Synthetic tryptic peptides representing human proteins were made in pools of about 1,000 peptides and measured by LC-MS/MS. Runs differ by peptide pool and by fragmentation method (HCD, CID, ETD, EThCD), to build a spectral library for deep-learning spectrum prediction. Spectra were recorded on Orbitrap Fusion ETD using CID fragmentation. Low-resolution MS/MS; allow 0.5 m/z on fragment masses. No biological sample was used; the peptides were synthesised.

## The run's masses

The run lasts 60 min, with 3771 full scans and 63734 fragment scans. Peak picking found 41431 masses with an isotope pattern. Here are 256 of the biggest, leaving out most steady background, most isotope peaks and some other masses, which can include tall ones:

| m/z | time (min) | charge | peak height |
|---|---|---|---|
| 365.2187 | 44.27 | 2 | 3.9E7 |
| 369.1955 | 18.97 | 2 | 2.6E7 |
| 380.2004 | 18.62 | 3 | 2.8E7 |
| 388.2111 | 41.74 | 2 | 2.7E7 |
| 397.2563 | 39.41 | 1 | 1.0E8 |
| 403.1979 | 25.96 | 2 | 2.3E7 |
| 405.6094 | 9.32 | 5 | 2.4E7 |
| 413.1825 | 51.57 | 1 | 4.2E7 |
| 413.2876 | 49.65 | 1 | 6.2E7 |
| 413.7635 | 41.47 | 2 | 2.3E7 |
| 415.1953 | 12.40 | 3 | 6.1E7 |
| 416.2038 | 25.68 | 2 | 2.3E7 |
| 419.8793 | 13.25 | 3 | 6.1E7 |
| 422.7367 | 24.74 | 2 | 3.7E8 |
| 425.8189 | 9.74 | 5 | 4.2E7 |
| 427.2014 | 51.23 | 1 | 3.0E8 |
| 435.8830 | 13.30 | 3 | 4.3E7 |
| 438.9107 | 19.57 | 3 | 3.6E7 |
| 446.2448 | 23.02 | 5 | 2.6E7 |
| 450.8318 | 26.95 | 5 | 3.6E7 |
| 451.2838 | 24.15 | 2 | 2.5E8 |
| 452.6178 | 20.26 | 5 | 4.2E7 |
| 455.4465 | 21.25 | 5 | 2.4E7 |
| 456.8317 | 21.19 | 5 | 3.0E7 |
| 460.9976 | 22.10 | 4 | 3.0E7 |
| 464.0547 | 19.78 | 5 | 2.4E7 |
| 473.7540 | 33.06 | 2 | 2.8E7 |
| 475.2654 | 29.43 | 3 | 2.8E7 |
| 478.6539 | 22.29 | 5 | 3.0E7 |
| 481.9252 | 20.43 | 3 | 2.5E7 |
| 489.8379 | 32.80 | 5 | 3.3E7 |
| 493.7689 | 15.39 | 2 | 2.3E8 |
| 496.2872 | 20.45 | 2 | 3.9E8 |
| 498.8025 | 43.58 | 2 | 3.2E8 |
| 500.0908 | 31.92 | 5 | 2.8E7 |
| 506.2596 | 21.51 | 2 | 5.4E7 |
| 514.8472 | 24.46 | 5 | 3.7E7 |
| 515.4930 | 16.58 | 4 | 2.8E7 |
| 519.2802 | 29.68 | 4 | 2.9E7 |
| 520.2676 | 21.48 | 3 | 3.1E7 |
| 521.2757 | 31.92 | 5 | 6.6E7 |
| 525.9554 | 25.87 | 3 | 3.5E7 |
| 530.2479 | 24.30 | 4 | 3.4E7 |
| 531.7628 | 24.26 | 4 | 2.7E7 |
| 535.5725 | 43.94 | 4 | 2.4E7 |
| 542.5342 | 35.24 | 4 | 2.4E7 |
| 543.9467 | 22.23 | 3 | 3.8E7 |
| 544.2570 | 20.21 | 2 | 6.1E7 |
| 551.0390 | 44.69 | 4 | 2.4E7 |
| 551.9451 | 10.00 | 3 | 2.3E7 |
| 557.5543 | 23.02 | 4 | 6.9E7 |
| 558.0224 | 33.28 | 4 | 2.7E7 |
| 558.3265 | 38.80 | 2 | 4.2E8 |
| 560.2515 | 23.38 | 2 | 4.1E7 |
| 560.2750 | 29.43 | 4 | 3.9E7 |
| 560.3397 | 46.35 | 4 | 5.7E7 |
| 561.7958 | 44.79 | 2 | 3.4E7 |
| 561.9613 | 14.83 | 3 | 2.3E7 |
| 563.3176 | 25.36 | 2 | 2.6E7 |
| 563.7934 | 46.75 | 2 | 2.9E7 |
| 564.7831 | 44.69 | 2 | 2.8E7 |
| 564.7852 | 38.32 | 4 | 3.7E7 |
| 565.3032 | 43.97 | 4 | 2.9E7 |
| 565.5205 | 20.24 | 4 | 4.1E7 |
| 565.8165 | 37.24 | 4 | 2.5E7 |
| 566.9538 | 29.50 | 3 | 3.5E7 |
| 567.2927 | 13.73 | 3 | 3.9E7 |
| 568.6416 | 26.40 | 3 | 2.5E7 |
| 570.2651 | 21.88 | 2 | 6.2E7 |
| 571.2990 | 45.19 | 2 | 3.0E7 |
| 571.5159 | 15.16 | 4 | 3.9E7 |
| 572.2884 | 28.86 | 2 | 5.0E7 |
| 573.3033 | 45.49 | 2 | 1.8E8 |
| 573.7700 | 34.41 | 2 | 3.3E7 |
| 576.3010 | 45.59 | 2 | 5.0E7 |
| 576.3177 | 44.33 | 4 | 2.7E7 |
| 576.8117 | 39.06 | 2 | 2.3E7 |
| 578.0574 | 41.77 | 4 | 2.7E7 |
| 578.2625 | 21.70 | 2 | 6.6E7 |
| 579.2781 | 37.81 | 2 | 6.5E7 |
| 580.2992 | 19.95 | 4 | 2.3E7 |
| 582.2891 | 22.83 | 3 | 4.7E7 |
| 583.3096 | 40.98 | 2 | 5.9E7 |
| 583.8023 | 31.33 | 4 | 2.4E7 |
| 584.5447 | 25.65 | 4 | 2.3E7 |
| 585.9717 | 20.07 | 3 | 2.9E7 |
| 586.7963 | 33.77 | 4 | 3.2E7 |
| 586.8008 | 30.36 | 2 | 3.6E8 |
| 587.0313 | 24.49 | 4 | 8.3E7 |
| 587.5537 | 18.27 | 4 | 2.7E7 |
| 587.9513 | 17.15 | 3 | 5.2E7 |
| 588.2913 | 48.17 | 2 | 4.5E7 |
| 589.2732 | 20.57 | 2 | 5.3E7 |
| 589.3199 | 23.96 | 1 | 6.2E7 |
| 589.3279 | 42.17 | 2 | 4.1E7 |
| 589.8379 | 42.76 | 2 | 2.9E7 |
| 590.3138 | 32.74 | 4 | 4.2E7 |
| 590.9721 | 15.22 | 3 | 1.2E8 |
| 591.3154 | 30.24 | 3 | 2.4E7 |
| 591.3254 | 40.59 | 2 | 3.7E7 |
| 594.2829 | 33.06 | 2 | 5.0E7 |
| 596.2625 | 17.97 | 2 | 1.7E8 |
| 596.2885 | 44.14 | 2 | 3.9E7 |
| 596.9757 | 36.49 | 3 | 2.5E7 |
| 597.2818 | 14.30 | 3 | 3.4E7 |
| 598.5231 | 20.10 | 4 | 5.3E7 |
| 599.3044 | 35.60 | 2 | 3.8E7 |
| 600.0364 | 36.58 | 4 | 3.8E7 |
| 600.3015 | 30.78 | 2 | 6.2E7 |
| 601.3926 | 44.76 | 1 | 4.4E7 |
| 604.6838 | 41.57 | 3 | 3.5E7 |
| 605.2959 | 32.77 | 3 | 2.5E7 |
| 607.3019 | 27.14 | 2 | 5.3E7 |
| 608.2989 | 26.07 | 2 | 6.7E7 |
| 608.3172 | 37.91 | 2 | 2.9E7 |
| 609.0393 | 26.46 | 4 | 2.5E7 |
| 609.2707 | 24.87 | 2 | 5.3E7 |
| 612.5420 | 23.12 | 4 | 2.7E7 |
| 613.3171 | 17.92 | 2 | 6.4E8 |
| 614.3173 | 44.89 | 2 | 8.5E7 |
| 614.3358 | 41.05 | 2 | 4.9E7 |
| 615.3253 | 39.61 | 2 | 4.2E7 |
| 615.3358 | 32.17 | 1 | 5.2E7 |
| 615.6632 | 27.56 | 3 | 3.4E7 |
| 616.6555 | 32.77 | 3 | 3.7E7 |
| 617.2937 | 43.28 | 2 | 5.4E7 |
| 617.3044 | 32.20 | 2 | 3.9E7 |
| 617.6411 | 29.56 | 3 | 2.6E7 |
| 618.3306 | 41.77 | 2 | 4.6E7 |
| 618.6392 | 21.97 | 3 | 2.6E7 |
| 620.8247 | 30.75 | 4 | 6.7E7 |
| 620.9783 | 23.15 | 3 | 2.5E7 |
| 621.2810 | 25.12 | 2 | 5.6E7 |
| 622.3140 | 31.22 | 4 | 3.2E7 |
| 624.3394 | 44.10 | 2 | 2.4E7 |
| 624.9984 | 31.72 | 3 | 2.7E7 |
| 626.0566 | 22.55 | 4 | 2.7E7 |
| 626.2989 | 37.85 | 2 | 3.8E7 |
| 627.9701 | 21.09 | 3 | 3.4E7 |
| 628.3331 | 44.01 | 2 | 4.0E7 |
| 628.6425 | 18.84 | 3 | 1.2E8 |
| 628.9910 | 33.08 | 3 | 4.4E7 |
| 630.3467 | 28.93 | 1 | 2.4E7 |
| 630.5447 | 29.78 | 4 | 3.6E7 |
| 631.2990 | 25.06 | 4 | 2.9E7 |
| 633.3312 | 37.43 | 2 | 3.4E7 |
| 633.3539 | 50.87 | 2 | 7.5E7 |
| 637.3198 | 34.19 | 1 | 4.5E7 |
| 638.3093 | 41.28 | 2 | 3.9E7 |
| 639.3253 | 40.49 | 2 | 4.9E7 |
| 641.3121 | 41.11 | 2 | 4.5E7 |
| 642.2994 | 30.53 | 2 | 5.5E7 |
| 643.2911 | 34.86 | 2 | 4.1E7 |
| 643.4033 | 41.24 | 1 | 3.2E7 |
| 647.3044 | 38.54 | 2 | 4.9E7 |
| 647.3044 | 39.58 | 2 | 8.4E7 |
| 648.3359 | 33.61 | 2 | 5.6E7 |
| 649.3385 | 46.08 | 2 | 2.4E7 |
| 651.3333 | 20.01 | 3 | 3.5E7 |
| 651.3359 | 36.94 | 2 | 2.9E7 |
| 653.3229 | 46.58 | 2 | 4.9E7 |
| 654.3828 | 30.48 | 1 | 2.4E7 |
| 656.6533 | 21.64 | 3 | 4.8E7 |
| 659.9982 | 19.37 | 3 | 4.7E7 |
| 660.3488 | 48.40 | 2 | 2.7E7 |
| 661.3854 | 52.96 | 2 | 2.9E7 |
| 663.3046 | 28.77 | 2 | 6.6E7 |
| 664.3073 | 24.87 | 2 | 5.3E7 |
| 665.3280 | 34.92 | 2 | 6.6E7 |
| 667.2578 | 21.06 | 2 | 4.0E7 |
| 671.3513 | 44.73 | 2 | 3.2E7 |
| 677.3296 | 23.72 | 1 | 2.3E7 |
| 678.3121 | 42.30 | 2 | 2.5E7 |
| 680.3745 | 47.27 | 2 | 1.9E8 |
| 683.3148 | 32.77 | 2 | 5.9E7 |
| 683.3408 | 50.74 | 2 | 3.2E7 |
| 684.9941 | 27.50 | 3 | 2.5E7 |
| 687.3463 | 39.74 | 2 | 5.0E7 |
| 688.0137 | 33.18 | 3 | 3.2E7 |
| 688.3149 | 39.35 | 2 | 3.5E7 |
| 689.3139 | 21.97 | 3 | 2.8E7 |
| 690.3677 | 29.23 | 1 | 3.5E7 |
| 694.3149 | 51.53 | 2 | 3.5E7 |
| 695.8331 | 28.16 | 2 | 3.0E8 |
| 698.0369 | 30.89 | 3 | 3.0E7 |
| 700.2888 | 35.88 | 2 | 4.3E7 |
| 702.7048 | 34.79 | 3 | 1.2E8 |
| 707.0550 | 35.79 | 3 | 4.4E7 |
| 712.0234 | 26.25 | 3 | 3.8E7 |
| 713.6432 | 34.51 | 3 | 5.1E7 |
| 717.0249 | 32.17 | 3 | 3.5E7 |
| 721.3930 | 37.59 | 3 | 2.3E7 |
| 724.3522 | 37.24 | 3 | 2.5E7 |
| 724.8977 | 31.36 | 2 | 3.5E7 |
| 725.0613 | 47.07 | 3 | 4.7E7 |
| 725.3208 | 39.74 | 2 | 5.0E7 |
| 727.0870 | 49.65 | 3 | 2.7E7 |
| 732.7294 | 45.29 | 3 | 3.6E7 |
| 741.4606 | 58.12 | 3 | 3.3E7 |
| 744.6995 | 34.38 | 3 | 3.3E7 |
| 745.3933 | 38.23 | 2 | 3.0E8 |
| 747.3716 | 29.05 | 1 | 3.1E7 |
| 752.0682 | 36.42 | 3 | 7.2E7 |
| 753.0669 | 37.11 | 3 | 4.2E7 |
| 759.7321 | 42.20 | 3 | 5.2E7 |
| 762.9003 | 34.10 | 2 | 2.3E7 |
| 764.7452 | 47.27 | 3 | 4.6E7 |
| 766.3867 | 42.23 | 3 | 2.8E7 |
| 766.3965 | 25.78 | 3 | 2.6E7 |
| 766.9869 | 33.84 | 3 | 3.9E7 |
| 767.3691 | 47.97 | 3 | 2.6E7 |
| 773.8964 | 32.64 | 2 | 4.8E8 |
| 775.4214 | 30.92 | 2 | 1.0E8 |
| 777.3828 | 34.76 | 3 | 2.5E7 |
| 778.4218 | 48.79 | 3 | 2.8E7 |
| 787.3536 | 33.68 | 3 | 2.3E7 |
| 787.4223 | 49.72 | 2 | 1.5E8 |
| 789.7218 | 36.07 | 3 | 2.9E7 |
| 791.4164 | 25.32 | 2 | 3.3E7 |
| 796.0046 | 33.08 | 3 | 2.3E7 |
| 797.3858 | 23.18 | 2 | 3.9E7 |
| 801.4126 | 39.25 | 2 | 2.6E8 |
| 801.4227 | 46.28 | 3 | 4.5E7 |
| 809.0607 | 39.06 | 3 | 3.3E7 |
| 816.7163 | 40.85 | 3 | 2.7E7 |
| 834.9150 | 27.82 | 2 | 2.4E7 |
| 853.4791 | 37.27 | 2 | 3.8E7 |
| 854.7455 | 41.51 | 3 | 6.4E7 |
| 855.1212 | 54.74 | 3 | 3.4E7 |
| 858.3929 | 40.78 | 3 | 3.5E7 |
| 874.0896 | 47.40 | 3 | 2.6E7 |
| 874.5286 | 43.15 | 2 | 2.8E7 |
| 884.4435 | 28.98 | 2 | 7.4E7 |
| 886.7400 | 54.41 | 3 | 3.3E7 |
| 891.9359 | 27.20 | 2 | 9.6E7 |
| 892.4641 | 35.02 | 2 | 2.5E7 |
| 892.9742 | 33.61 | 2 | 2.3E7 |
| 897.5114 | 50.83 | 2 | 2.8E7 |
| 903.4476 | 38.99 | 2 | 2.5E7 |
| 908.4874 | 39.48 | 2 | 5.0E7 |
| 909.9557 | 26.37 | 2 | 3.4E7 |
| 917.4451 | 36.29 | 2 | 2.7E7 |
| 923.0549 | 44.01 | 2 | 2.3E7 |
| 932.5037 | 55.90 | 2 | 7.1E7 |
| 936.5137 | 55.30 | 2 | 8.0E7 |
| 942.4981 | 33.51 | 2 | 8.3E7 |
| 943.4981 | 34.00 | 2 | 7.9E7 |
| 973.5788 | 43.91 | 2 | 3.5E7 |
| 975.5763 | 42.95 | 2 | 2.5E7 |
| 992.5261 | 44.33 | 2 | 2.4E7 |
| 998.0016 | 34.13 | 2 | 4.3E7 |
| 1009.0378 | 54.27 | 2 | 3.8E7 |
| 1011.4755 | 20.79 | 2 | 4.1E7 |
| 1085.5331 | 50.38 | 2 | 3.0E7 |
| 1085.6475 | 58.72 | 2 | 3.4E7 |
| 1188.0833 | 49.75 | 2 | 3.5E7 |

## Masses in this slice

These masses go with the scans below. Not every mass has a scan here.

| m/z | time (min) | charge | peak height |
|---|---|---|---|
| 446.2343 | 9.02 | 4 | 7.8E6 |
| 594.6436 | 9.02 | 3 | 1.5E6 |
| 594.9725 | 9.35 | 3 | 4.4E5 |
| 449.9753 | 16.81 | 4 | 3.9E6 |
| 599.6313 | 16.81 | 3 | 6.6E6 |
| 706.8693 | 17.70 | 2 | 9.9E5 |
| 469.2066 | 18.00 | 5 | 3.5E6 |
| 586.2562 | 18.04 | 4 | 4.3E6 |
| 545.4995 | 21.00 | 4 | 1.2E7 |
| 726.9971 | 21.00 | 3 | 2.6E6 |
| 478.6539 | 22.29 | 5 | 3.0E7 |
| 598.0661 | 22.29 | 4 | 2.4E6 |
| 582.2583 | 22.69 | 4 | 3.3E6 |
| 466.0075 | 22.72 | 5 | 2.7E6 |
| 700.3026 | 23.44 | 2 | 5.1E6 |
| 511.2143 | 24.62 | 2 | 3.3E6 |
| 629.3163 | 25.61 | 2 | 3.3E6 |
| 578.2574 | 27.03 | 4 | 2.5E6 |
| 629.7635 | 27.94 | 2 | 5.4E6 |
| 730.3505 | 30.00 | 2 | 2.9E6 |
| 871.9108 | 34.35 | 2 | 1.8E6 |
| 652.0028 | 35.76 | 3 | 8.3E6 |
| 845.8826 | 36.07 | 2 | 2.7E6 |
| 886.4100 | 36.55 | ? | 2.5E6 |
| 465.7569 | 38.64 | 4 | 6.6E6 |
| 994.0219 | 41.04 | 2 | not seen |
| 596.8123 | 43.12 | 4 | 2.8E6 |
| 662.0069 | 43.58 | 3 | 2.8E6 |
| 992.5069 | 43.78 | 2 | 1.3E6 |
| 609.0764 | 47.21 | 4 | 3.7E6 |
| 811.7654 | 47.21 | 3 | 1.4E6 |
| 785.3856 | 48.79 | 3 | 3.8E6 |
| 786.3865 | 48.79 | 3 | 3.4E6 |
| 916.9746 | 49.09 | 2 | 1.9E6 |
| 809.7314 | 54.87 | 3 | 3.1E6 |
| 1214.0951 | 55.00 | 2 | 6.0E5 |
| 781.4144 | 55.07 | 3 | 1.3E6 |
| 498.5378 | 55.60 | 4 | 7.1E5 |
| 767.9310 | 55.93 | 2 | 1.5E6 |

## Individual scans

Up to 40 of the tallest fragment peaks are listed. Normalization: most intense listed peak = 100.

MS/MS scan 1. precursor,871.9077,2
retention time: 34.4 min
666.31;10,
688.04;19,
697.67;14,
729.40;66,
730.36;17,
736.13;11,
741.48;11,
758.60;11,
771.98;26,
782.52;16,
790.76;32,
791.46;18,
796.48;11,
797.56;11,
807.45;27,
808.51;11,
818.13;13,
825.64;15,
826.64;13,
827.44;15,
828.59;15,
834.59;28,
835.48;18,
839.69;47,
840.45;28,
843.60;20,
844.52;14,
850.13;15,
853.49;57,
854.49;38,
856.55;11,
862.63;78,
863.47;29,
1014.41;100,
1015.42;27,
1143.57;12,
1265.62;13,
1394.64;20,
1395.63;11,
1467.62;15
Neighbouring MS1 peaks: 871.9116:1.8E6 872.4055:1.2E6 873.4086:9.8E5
Annotation: 1014.41 = y9+, 1143.57 = y10+, 1467.62 = y13+, 729.40 = b6+, 1265.62 = b11+, 1394.64 = b12+, 790.76 = b13++, 834.59 = b14++, 862.63 = parent-H2O++, 730.36 = b6+ isotope, 1015.42 = y9+ isotope, 1395.63 = b12+ isotope
Putative peptide: M[+15.9949]KPNIEPPENVEWSG
Probability: 99%

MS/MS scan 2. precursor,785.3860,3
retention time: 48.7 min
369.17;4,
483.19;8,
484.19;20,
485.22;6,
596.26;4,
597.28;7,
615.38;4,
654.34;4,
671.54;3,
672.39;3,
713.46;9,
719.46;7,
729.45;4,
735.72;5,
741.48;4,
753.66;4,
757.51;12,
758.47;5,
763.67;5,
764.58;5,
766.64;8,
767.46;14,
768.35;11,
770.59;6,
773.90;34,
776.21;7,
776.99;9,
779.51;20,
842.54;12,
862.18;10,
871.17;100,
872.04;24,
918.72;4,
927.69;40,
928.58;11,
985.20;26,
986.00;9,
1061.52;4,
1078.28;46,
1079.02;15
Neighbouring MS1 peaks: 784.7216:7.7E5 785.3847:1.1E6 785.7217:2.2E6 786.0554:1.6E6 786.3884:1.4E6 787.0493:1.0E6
Annotation: 615.38 = y5+, 1061.52 = y9+, 842.54 = y14++, 871.17 = y15++, 927.69 = y16++, 985.20 = y17++, 1078.28 = y18++, 369.17 = b3-NH3+, 483.19 = b4-H2O+, 484.19 = b4-NH3+, 596.26 = b5-H2O+, 654.34 = b6-NH3+, 779.51 = parent-H2O+++, 485.22 = b4-NH3+ isotope
Putative peptide: QAWDLGTNFFLSEDDVVNKR
Probability: 90%

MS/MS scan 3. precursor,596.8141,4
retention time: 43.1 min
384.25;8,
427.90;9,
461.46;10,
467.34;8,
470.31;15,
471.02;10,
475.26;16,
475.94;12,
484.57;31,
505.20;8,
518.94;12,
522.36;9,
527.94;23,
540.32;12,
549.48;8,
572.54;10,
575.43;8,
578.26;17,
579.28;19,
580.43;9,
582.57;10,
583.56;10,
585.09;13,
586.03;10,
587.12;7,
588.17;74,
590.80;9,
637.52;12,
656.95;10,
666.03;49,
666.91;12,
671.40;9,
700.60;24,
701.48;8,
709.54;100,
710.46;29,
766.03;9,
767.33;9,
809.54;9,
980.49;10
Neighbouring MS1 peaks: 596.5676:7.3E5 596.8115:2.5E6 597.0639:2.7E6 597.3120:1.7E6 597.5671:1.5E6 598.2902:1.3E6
Annotation: 637.52 = y10++, 666.03 = y11++, 709.54 = y12++, 766.03 = y13++, 809.54 = y14++, 767.33 = b7+, 384.25 = b7++, 427.90 = b8++, 484.57 = b9++, 527.94 = b10++, 671.40 = b13++, 467.34 = y12-H2O+++, 518.94 = b10-H2O++, 522.36 = b5-NH3+ or y8++
Putative peptide: PRLDGIDSLSGTEIPLHYIC[+57.0215]K
Probability: 90%

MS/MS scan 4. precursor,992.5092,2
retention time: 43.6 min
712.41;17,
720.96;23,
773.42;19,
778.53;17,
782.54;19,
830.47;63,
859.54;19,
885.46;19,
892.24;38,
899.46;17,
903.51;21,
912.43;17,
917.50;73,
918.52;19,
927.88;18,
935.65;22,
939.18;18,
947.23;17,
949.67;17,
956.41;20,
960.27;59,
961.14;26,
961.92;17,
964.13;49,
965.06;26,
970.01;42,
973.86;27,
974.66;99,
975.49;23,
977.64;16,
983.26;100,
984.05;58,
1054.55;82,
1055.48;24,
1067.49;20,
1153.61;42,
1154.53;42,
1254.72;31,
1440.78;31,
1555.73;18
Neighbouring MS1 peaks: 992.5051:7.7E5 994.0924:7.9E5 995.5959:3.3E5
Annotation: 773.42 = y6+, 830.47 = y7+, 917.50 = y8+, 1054.55 = y9+, 1153.61 = y10+, 1254.72 = y11+, 1440.78 = y12+, 720.96 = y12++, 1555.73 = y13+, 778.53 = y13++, 892.24 = y16++, 935.65 = y17++, 1067.49 = b10+, 1154.53 = b11+, 899.46 = y8-H2O+, 912.43 = b9-H2O+, 983.26 = parent-H2O++, 918.52 = y8+ isotope, 1055.48 = y9+ isotope
Putative peptide: NSGAVDWTVHSGPQLLFR
Probability: 99%

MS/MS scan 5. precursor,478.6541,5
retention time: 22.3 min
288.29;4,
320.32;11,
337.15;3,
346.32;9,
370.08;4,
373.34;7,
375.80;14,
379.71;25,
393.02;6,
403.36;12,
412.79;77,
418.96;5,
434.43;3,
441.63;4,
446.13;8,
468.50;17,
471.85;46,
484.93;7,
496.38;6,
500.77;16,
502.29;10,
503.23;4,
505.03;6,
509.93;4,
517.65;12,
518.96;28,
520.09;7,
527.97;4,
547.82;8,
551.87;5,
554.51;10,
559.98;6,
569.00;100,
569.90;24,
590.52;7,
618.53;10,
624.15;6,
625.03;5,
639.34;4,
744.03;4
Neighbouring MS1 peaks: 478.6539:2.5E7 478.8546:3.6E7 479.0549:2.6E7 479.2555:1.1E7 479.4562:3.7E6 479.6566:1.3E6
Annotation: 373.34 = y3+, 502.29 = y4+, 639.34 = y5+, 320.32 = y5++, 569.00 = y10++, 554.51 = b11-H2O++, 618.53 = b12-H2O++, 503.23 = y4+ isotope
Putative peptide: EGHSPLKAPHAQPATVEHEVVR
Probability: 99%

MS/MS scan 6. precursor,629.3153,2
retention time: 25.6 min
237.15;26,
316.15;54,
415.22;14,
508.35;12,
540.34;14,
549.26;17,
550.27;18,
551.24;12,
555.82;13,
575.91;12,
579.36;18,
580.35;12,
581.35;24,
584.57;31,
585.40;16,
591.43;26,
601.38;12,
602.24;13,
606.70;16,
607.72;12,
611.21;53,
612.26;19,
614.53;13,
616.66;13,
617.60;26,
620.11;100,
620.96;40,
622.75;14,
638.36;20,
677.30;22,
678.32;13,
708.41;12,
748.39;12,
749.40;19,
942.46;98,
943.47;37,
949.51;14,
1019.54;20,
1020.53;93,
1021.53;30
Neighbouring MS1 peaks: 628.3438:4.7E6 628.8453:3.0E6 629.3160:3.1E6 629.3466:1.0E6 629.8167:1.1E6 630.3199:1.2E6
Annotation: 316.15 = y3+, 581.35 = y6+, 638.36 = y7+, 677.30 = b7+, 942.46 = b10+, 602.24 = b6-H2O+, 620.11 = parent-H2O++, 943.47 = b10+ isotope
Putative peptide: SHPQGLGPPAPEA
Probability: 90%

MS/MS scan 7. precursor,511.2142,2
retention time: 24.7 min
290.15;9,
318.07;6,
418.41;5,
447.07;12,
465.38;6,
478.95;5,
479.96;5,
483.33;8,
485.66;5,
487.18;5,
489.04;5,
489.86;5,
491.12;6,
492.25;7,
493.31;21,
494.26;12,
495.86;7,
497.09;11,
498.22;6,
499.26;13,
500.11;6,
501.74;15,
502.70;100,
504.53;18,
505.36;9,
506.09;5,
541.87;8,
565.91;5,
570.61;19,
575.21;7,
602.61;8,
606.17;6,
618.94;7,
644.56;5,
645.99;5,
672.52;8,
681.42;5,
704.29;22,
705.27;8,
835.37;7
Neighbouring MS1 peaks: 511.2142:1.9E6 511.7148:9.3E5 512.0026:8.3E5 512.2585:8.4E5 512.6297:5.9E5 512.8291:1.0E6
Annotation: 704.29 = y5+, 835.37 = y6+, 318.07 = b2+, 290.15 = a2+, 447.07 = y3+ or b3+, 705.27 = y5+ isotope
Putative peptide: WMEQYQH
Probability: 90%

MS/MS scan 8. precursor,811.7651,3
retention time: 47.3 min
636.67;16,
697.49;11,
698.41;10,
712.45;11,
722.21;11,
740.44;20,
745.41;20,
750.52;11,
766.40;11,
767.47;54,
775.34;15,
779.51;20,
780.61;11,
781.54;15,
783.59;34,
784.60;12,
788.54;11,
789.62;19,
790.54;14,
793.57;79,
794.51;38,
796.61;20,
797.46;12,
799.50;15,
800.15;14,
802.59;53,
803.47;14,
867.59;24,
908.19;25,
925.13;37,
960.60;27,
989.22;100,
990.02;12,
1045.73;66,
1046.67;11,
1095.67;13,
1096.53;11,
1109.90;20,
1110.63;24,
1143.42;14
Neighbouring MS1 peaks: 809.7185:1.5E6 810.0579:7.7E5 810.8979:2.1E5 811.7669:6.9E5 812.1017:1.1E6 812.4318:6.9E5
Annotation: 750.52 = y13++, 867.59 = y15++, 925.13 = y16++, 960.60 = y17++, 989.22 = y18++, 1045.73 = y19++
Putative peptide: TLELGADFSQVPSVDHVLHQLK
Probability: 90%

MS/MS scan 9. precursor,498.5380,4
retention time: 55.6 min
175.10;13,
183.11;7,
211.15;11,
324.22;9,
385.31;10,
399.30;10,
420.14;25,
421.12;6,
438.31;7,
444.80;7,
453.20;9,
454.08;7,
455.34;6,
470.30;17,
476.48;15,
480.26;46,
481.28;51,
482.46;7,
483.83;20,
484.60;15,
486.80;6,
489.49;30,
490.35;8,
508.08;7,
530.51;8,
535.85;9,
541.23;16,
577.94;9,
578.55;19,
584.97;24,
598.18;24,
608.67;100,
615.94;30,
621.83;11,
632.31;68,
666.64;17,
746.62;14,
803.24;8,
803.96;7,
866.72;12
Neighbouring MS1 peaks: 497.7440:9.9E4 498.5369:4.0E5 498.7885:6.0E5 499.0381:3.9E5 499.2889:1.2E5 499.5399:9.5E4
Annotation: 470.30 = y4+, 483.83 = y8++, 541.23 = y9++, 598.18 = y10++, 666.64 = y11++, 444.80 = y11+++, 746.62 = y12++, 803.24 = y13++, 535.85 = y13+++, 584.97 = y14+++, 608.67 = y15+++, 632.31 = y16+++, 508.08 = b13+++, 866.72 = b15++, 615.94 = b16+++, 399.30 = b7++ or y10+++
Putative peptide: PAAFLC[+57.0215]HLDNLLRPLLK
Probability: 99%

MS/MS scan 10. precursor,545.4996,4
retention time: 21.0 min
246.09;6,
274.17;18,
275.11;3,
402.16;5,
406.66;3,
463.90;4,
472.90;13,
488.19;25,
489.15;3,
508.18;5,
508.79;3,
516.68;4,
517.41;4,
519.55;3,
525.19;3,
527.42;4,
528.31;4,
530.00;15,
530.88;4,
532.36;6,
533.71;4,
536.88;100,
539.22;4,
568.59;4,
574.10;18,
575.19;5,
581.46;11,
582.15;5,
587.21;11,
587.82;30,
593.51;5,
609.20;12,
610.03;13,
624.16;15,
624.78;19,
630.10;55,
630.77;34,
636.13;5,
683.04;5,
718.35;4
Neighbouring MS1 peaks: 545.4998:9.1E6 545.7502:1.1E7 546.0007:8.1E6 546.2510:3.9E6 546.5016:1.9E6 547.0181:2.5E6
Annotation: 609.20 = y12++, 274.17 = b2+, 402.16 = b3+, 718.35 = b7+, 246.09 = a2+, 488.19 = y14+++ or y9++, 574.10 = b5+ or y11++, 630.10 = b13-H2O++ or y19-H2O+++
Putative peptide: SWQGDGSPM[+15.9949]AN[+0.9840]GAGAVVHHQR
Probability: 60%
Runners-up: SWQGDGSPM[+15.9949]ANGAGAVVHHQ[+0.9840]R (25%)

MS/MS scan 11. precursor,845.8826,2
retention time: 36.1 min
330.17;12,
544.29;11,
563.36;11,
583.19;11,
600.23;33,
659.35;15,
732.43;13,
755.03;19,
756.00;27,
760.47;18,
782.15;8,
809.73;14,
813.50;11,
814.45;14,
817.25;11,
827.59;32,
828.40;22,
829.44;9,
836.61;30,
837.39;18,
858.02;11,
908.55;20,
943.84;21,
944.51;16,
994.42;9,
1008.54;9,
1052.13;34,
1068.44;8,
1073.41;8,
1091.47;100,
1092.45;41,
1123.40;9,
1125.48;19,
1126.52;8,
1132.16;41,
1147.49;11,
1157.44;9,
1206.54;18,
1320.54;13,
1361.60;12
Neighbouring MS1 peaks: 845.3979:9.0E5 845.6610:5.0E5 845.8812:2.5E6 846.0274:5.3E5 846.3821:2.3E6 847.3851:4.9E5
Annotation: 330.17 = y3+, 544.29 = y5+, 659.35 = y6+, 760.47 = y7+, 994.42 = y9+, 1091.47 = y10+, 1206.54 = y11+, 1320.54 = y12+, 600.23 = b6+, 1147.49 = b11+, 1361.60 = b13+, 1073.41 = y10-H2O+, 583.19 = b6-NH3+, 836.61 = parent-H2O++, 1092.45 = y10+ isotope
Putative peptide: LGAENDPFSTDTLSSH
Probability: 99%

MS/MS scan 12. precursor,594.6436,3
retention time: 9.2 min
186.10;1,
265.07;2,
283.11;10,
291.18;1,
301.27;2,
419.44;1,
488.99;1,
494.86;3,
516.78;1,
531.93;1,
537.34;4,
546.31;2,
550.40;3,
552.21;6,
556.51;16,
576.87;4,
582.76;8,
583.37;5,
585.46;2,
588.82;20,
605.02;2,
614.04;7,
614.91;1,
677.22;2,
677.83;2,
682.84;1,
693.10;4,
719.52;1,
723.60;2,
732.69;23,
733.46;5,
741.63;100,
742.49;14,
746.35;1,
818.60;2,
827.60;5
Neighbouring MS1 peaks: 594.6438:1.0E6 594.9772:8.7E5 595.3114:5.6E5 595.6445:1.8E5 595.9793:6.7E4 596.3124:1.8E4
Annotation: 614.04 = y13++, 693.10 = y15++, 741.63 = y16++, 494.86 = y16+++, 818.60 = b18++, 605.02 = y13-H2O++, 283.11 = b3-H2O+, 732.69 = y16-H2O++ or y16-NH3++, 588.82 = parent-H2O+++
Putative peptide: DGKPGTPGPAGEKGNKGSK
Probability: 90%

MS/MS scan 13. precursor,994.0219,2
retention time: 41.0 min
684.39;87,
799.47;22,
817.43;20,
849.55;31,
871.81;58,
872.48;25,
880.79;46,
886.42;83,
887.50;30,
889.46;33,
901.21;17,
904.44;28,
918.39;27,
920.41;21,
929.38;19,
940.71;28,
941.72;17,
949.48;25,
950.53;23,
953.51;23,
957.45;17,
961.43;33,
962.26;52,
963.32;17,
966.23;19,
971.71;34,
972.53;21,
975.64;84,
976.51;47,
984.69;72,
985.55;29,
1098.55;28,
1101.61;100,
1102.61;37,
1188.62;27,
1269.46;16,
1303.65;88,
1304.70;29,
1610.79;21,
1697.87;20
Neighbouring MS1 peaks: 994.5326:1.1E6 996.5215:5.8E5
Annotation: 684.39 = y7+, 799.47 = y8+, 886.42 = y9+, 1098.55 = y11+, 880.79 = y17++, 889.46 = b8+, 1101.61 = b10+, 1188.62 = b11+, 1303.65 = b12+, 1610.79 = b15+, 1697.87 = b16+, 849.55 = b16++, 984.69 = parent-H2O++, 887.50 = y9+ isotope, 1102.61 = b10+ isotope, 1304.70 = b12+ isotope
Putative peptide: ILPEEHAVLVSDPPLSPSS
Probability: 99%

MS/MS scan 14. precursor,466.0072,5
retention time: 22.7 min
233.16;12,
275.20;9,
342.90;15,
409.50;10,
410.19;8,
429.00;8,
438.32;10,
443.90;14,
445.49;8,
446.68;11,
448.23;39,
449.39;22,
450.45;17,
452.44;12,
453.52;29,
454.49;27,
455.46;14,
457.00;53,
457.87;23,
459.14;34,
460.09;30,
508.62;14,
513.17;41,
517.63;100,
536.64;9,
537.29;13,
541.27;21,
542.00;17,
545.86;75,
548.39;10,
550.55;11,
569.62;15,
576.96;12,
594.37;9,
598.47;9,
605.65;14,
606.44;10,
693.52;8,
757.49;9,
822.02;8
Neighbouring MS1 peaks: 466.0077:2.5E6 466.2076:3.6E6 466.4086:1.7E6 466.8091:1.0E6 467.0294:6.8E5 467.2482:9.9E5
Annotation: 275.20 = y2+, 537.29 = y4+, 342.90 = y5++, 693.52 = b11++, 757.49 = b12++, 822.02 = b13++, 233.16 = a2+
Putative peptide: FLNHSTEHQC[+57.0215]MQEFM[+15.9949]DKK
Probability: 80%
Runners-up: FLNHSTEHQC[+57.0215]M[+15.9949]QEFMDKK (5%)

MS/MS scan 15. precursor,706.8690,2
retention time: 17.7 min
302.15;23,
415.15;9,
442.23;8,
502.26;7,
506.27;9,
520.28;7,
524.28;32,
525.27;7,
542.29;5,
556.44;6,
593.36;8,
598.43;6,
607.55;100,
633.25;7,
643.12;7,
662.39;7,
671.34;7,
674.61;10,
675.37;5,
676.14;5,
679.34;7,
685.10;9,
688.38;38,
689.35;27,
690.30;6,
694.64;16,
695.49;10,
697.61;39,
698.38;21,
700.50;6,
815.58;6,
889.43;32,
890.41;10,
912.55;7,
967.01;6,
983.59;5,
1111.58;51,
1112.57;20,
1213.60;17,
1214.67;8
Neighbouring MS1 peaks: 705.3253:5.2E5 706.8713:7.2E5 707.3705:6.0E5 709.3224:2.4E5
Annotation: 302.15 = y3+, 889.43 = y9+, 1213.60 = y12+, 607.55 = y12++, 671.34 = y13++, 524.28 = b5+, 815.58 = b8+, 912.55 = b9+, 983.59 = b10+, 1111.58 = b11+, 556.44 = b11++, 662.39 = y13-H2O++, 506.27 = b5-H2O+, 700.50 = b7-H2O+, 593.36 = a6+, 697.61 = parent-H2O++, 525.27 = b5+ isotope, 890.41 = y9+ isotope, 1112.57 = b11+ isotope, 1214.67 = y12+ isotope
Putative peptide: AQPARPPPPAQPGE
Probability: 99%

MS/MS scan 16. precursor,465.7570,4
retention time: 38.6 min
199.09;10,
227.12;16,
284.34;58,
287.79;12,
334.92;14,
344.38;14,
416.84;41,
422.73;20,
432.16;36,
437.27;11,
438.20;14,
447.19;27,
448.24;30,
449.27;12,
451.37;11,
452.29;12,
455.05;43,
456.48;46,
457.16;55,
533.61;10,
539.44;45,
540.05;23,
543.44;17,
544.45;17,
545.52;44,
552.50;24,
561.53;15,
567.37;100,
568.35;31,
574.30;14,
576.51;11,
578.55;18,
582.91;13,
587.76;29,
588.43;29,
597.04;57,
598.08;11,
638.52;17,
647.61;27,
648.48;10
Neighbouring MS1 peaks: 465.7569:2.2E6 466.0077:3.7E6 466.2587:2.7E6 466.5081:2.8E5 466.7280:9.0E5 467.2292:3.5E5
Annotation: 567.37 = y5+, 284.34 = y5++, 334.92 = y6++, 457.16 = y9++, 545.52 = y15+++, 227.12 = b2+, 437.27 = b4+, 574.30 = b5+, 287.79 = b5++, 344.38 = b6++, 561.53 = b10++, 597.04 = b11++, 647.61 = b12++, 452.29 = y4-H2O+, 552.50 = b10-H2O++, 638.52 = b12-H2O++, 199.09 = a2+, 587.76 = y11++ or b11-H2O++, 568.35 = y5+ isotope
Putative peptide: PEPLHLFLSSATPVHSK
Probability: 99%

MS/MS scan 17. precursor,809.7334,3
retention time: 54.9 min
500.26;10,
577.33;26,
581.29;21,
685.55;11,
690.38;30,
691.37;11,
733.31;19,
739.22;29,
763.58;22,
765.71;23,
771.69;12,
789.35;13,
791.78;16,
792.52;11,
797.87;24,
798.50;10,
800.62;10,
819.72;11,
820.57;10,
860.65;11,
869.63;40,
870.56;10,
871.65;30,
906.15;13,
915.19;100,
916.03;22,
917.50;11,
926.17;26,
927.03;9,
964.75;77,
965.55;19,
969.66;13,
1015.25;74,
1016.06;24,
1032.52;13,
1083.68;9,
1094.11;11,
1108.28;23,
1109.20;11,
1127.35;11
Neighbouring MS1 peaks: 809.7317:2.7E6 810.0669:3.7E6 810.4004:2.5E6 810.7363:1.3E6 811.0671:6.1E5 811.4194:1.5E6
Annotation: 577.33 = y5+, 690.38 = y6+, 789.35 = y7+, 917.50 = y8+, 1032.52 = y9+, 685.55 = y12++, 763.58 = y14++, 871.65 = y16++, 915.19 = y17++, 964.75 = y18++, 1015.25 = y19++, 1108.28 = y20++, 739.22 = y20+++, 500.26 = b4+, 869.63 = b16++, 926.17 = b17++, 969.66 = b18++, 1083.68 = b20++, 1127.35 = b21++, 581.29 = b5-H2O+ or y16+++, 691.37 = y6+ isotope
Putative peptide: DPWTVSSEGVHTVDQVLSEVSR
Probability: 99%

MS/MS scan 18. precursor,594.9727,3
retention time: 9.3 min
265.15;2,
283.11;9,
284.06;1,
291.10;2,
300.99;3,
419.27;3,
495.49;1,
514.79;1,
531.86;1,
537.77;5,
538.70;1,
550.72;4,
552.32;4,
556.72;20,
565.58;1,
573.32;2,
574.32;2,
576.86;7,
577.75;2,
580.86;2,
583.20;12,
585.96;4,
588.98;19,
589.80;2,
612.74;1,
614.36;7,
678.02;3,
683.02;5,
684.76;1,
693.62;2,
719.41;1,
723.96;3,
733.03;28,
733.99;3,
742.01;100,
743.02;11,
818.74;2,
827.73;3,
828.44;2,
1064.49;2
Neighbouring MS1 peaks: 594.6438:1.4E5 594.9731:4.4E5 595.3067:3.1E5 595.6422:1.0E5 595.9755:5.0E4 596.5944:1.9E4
Annotation: 419.27 = y4+, 614.36 = y13++, 693.62 = y15++, 742.01 = y16++, 300.99 = b3+, 1064.49 = b12+, 683.02 = b15++, 733.03 = y16-H2O++, 283.11 = b3-H2O+, 556.72 = y18+++ or y12-H2O++, 588.98 = parent-H2O+++
Putative peptide: DGKPGTPGPAGEKGN[+0.9840]KGSK
Probability: 95%

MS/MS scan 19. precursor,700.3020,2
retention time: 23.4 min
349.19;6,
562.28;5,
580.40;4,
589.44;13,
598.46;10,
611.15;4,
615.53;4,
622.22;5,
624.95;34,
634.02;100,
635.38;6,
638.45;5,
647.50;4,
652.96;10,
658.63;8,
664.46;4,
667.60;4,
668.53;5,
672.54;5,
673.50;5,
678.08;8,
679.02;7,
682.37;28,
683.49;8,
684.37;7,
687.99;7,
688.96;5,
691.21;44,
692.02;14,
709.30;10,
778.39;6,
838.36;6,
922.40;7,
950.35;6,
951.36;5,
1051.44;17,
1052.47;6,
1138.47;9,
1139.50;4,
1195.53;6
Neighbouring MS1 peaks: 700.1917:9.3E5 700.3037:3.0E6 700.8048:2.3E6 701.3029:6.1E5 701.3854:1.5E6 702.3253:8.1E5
Annotation: 349.19 = y4+, 622.22 = y7+, 709.30 = y8+, 838.36 = y9+, 562.28 = b5+, 778.39 = b7+, 922.40 = b9+, 1051.44 = b10+, 1138.47 = b11+, 1195.53 = b12+, 598.46 = b12++, 634.02 = b13++, 589.44 = b12-H2O++, 624.95 = b13-H2O++, 691.21 = parent-H2O++, 1052.47 = b10+ isotope, 1139.50 = b11+ isotope
Putative peptide: HVPDLESGSESGAD
Probability: 99%

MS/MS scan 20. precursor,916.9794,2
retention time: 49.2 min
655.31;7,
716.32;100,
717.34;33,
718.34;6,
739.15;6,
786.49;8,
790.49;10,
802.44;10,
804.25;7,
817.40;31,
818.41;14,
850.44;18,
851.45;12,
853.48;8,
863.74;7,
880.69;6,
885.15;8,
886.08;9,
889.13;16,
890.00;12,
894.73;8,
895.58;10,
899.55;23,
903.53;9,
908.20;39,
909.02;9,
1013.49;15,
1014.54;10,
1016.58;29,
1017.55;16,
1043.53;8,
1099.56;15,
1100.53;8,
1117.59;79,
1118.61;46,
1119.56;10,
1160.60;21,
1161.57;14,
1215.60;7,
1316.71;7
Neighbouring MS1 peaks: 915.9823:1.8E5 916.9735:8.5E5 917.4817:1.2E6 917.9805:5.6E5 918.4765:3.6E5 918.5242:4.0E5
Annotation: 716.32 = y7+, 817.40 = y8+, 1043.53 = y10+, 790.49 = b7+, 903.53 = b8+, 1016.58 = b9+, 1117.59 = b10+, 1099.56 = b10-H2O+, 908.20 = parent-H2O++, 717.34 = y7+ isotope, 818.41 = y8+ isotope, 1017.55 = b9+ isotope, 1100.53 = b10-H2O+ isotope, 1118.61 = b10+ isotope
Putative peptide: HLDVPDIIITPPTPTGM[+15.9949]
Probability: 90%

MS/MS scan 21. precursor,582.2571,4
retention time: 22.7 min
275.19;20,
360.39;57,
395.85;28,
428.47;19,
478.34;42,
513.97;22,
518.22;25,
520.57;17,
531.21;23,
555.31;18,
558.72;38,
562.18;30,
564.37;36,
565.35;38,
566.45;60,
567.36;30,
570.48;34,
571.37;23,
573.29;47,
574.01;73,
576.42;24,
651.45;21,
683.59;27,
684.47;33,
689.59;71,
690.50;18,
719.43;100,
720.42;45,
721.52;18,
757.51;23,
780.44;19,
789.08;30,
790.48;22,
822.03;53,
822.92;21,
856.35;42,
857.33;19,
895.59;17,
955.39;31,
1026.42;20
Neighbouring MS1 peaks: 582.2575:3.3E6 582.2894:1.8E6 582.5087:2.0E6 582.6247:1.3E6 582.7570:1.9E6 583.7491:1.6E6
Annotation: 275.19 = y2+, 684.47 = y5+, 651.45 = y15+++, 689.59 = y16+++, 757.51 = b12++, 822.03 = b13++, 895.59 = b14++, 1026.42 = b16++
Putative peptide: FLNHSTEHQC[+57.0215]MQEFM[+15.9949]DKK
Probability: 75%
Runners-up: FLNHSTEHQC[+57.0215]M[+15.9949]QEFMDKK (15%)

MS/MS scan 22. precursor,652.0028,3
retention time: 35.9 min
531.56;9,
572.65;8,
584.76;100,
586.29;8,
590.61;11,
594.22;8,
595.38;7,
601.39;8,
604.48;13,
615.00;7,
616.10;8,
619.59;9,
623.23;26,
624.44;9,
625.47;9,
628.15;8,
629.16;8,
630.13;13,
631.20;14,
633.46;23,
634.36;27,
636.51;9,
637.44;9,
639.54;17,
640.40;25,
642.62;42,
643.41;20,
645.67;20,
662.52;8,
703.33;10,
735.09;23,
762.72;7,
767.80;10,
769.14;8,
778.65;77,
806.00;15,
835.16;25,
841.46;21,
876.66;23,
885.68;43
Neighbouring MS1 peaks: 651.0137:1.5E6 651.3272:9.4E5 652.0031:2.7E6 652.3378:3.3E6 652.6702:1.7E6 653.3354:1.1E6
Annotation: 735.09 = y13++, 778.65 = y14++, 835.16 = y15++, 885.68 = y16++
Putative peptide: SPTLSYYSSGLHNISVTK
Probability: 60%

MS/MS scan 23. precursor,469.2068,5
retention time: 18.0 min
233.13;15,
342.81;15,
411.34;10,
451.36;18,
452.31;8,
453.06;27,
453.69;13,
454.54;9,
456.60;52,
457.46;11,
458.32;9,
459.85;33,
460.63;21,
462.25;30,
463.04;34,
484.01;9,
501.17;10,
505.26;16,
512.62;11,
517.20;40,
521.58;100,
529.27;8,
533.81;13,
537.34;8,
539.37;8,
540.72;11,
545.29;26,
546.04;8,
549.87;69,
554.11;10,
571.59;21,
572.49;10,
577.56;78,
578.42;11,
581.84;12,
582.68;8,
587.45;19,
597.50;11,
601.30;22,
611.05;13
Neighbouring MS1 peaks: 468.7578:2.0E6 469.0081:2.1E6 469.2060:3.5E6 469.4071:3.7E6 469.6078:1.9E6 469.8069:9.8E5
Annotation: 537.34 = y4+, 459.85 = y10+++, 484.01 = b8++, 233.13 = a2+
Putative peptide: FLNHSTEHQC[+57.0215]M[+15.9949]QEFM[+15.9949]DKK
Probability: 90%

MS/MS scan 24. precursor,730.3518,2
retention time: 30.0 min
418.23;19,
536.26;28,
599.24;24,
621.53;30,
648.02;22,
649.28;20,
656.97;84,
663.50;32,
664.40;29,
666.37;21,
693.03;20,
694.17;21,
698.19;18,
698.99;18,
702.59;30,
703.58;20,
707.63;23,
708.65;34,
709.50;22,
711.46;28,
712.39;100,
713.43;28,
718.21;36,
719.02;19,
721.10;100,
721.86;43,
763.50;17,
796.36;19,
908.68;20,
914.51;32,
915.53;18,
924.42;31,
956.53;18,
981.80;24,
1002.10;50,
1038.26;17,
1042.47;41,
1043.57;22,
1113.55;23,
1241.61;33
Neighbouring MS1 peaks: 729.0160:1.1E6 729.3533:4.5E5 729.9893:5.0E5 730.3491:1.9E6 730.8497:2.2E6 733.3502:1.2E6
Annotation: 418.23 = y4+, 796.36 = y7+, 924.42 = y8+, 536.26 = b5+, 664.40 = b6+, 914.51 = b8+, 1042.47 = b9+, 1113.55 = b10+, 1241.61 = b11+, 621.53 = b11++, 656.97 = b12++, 721.10 = parent-H2O++, 915.53 = b8+ isotope, 1043.57 = b9+ isotope
Putative peptide: SFMAVKSYQAQAE
Probability: 99%

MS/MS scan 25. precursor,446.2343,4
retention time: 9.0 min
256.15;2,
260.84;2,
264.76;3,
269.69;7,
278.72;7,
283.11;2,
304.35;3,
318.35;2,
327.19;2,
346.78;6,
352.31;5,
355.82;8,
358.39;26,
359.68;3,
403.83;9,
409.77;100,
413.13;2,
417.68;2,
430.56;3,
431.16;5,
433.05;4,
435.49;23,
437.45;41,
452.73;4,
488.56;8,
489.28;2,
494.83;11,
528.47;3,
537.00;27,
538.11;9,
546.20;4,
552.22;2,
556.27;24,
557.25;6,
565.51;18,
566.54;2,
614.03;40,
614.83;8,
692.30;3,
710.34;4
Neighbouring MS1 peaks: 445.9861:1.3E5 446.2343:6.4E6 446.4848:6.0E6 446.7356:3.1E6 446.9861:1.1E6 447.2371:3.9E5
Annotation: 452.73 = y9++, 488.56 = y10++, 537.00 = y11++, 358.39 = y11+++, 565.51 = y12++, 614.03 = y13++, 409.77 = y13+++, 494.83 = y16+++, 556.27 = b6+, 710.34 = b8+, 692.30 = b8-H2O+, 437.45 = y14-H2O+++ or b5-H2O+, 557.25 = b6+ isotope
Putative peptide: DGKPGTPGPAGEKGNKGSK
Probability: 99%

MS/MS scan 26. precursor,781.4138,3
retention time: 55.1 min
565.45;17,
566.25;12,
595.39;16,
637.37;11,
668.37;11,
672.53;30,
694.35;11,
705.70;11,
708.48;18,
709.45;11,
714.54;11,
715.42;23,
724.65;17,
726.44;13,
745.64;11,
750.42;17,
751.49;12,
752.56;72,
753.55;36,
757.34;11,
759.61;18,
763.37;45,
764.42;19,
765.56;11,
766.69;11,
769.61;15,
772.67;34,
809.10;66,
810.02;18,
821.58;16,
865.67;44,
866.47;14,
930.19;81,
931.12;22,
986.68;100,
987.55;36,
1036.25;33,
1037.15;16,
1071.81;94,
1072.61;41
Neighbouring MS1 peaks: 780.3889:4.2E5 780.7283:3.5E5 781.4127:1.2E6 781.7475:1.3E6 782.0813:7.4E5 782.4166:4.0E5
Annotation: 565.45 = y10++, 672.53 = y12++, 809.10 = y14++, 865.67 = y15++, 930.19 = y16++, 986.68 = y17++, 1036.25 = y18++, 1071.81 = y19++, 726.44 = b7+, 595.39 = b6-H2O+, 708.48 = b7-H2O+, 821.58 = b8-H2O+, 752.56 = y13++ or y20+++
Putative peptide: SIAVLELIC[+57.0215]DVHNPGQDLVIH
Probability: 99%

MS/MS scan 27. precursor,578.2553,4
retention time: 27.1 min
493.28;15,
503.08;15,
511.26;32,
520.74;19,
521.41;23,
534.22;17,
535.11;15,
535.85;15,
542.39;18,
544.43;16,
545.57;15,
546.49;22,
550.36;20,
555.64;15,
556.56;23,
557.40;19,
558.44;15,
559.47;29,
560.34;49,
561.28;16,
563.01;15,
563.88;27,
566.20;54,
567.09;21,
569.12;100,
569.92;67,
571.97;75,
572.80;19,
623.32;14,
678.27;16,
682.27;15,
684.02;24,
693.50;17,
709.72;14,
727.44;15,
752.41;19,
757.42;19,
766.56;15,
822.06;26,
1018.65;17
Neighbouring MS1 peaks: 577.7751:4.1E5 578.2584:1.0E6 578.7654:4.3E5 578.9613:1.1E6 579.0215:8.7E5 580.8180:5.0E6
Annotation: 521.41 = y4+, 693.50 = b11++, 757.42 = b12++, 822.06 = b13++, 1018.65 = b16++, 682.27 = b6-H2O+
Putative peptide: FLNHSTEHQC[+57.0215]MQEFMDKK
Probability: 90%

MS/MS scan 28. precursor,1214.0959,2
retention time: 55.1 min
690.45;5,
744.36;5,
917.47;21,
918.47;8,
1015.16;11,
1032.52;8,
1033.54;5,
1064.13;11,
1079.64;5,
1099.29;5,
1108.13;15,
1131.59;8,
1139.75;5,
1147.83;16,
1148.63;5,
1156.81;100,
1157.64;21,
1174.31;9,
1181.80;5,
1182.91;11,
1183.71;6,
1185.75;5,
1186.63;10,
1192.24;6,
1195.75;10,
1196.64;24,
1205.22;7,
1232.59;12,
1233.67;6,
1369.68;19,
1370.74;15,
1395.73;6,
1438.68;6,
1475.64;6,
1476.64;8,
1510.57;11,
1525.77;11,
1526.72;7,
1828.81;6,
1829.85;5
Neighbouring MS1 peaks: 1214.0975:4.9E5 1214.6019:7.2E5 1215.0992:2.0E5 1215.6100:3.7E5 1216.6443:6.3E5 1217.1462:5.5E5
Same neutral mass as scan 17, at another charge and at about the same time. Shared peaks include that scan's y6+, y8+, y9+, y19++ and y20++.
Annotation: 690.45 = y6+, 917.47 = y8+, 1032.52 = y9+, 1131.59 = y10+, 1232.59 = y11+, 1369.68 = y12+, 1525.77 = y14+, 1828.81 = y17+, 1015.16 = y19++, 1108.13 = y20++, 1156.81 = y21++, 1395.73 = b13+, 1510.57 = b14+, 1147.83 = y21-H2O++, 1205.22 = parent-H2O++, 918.47 = y8+ isotope, 1033.54 = y9+ isotope, 1233.67 = y11+ isotope, 1370.74 = y12+ isotope, 1526.72 = y14+ isotope, 1829.85 = y17+ isotope
Putative peptide: DPWTVSSEGVHTVDQVLSEVSR
Probability: 99%

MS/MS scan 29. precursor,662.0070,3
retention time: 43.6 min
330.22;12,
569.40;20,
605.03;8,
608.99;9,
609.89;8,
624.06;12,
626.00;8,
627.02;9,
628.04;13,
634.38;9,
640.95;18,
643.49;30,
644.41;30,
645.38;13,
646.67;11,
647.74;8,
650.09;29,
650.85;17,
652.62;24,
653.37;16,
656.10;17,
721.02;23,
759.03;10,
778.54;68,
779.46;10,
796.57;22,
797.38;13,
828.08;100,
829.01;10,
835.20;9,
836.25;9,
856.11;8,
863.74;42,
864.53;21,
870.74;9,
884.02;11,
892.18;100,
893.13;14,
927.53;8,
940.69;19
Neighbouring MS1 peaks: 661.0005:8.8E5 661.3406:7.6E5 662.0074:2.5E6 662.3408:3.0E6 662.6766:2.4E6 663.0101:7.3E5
The same neutral mass as scan 4, at another charge and at about the same time. The peaks in common include that scan's y12++, y13++ and y16++.
Annotation: 628.04 = y11++, 721.02 = y12++, 778.54 = y13++, 828.08 = y14++, 863.74 = y15++, 892.18 = y16++, 330.22 = b4+, 656.10 = parent-H2O+++
Putative peptide: NSGAVDWTVHSGPQLLFR
Probability: 90%

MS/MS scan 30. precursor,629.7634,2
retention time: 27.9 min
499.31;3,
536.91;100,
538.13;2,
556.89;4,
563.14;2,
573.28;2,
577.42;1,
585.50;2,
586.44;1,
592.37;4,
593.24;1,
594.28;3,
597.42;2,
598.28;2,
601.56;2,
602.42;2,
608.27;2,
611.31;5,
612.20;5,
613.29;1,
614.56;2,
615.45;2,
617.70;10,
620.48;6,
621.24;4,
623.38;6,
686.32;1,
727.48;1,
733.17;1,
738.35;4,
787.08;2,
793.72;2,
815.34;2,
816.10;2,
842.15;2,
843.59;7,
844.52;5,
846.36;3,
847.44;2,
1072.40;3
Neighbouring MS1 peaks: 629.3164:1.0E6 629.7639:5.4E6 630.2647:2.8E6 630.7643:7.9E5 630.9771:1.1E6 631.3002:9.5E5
Annotation: 846.36 = y7+, 1072.40 = y9+, 536.91 = y9++, 594.28 = y10++, 573.28 = b5+, 847.44 = y7+ isotope
Putative peptide: ADPEC[+57.0215]C[+57.0215]SILHG
Probability: 99%

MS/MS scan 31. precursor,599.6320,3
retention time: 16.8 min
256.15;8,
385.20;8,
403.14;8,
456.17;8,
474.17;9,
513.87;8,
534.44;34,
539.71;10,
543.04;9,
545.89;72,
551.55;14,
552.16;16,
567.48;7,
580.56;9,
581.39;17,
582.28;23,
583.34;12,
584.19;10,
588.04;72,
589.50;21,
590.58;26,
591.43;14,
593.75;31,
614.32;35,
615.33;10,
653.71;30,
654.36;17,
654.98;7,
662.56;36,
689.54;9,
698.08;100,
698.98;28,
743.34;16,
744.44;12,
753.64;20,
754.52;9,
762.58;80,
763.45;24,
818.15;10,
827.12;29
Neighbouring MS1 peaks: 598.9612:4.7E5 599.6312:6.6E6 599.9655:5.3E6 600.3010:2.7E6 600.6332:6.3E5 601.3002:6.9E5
Annotation: 614.32 = y6+, 743.34 = y7+, 534.44 = y10++, 662.56 = y12++, 698.08 = y13++, 762.58 = y14++, 827.12 = y15++, 403.14 = b4+, 474.17 = b5+, 256.15 = b3-H2O+, 385.20 = b4-H2O+, 456.17 = b5-H2O+, 593.75 = parent-H2O+++, 615.33 = y6+ isotope
Putative peptide: GSEEAQKPNLEGSVSHK
Probability: 90%

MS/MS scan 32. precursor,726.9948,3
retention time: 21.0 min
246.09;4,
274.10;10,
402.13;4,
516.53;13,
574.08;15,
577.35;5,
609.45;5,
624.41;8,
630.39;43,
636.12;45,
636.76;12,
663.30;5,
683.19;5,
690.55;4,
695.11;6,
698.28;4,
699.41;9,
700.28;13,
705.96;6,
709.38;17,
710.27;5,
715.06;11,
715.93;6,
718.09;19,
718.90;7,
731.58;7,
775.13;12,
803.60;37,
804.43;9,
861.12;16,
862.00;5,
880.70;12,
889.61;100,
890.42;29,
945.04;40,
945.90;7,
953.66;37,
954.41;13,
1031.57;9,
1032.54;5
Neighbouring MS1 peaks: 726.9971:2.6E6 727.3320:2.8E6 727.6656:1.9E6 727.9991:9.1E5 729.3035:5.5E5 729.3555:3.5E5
Annotation: 577.35 = y4+, 1031.57 = y10+, 516.53 = y10++, 609.45 = y12++, 683.19 = y13++, 731.58 = y14++, 803.60 = y16++, 889.61 = y18++, 953.66 = y19++, 636.12 = y19+++, 274.10 = b2+, 402.13 = b3+, 574.08 = b5+, 718.09 = b7+, 700.28 = b7-H2O+, 246.09 = a2+, 775.13 = y6+ or y15++, 861.12 = y17++ or b18-H2O++, 718.90 = b7+ isotope, 1032.54 = y10+ isotope
Putative peptide: SWQGDGSPM[+15.9949]AN[+0.9840]GAGAVVHHQR
Probability: 80%

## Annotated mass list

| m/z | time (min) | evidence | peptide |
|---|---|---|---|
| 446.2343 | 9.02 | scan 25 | DGKPGTPGPAGEKGNKGSK |
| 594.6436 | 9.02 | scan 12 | DGKPGTPGPAGEKGNKGSK |
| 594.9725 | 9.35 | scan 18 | DGKPGTPGPAGEKGN[+0.9840]KGSK |
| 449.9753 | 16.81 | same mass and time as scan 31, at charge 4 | GSEEAQKPNLEGSVSHK |
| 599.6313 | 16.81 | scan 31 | GSEEAQKPNLEGSVSHK |
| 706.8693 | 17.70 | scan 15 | AQPARPPPPAQPGE |
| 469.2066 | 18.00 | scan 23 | FLNHSTEHQC[+57.0215]M[+15.9949]QEFM[+15.9949]DKK |
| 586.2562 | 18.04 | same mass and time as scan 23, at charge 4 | FLNHSTEHQC[+57.0215]M[+15.9949]QEFM[+15.9949]DKK |
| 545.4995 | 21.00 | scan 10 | SWQGDGSPM[+15.9949]AN[+0.9840]GAGAVVHHQR (site uncertain) |
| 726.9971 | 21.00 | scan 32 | SWQGDGSPM[+15.9949]AN[+0.9840]GAGAVVHHQR (uncertain) |
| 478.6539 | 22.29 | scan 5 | EGHSPLKAPHAQPATVEHEVVR |
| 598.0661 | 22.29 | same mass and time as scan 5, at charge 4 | EGHSPLKAPHAQPATVEHEVVR |
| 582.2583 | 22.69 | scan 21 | FLNHSTEHQC[+57.0215]MQEFM[+15.9949]DKK (site uncertain) |
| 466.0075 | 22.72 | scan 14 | FLNHSTEHQC[+57.0215]MQEFM[+15.9949]DKK (site uncertain) |
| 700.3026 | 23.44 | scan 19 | HVPDLESGSESGAD |
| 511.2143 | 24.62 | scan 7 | WMEQYQH |
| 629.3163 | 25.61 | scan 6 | SHPQGLGPPAPEA |
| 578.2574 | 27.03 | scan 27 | FLNHSTEHQC[+57.0215]MQEFMDKK |
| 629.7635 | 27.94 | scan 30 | ADPEC[+57.0215]C[+57.0215]SILHG |
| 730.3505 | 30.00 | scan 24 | SFMAVKSYQAQAE |
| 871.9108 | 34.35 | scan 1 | M[+15.9949]KPNIEPPENVEWSG |
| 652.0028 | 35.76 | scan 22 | SPTLSYYSSGLHNISVTK (uncertain) |
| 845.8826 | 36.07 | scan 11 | LGAENDPFSTDTLSSH |
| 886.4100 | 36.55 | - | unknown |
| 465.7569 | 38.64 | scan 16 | PEPLHLFLSSATPVHSK |
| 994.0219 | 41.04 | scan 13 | ILPEEHAVLVSDPPLSPSS |
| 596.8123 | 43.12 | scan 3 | PRLDGIDSLSGTEIPLHYIC[+57.0215]K |
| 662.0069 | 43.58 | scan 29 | NSGAVDWTVHSGPQLLFR |
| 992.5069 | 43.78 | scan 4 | NSGAVDWTVHSGPQLLFR |
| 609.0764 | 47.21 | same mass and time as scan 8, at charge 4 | TLELGADFSQVPSVDHVLHQLK |
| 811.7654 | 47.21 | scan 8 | TLELGADFSQVPSVDHVLHQLK |
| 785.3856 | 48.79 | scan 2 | QAWDLGTNFFLSEDDVVNKR |
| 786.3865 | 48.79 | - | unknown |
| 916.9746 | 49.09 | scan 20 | HLDVPDIIITPPTPTGM[+15.9949] |
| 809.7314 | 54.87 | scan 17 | DPWTVSSEGVHTVDQVLSEVSR |
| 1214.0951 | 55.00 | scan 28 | DPWTVSSEGVHTVDQVLSEVSR |
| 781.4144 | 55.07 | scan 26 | SIAVLELIC[+57.0215]DVHNPGQDLVIH |
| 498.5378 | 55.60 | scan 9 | PAAFLC[+57.0215]HLDNLLRPLLK |
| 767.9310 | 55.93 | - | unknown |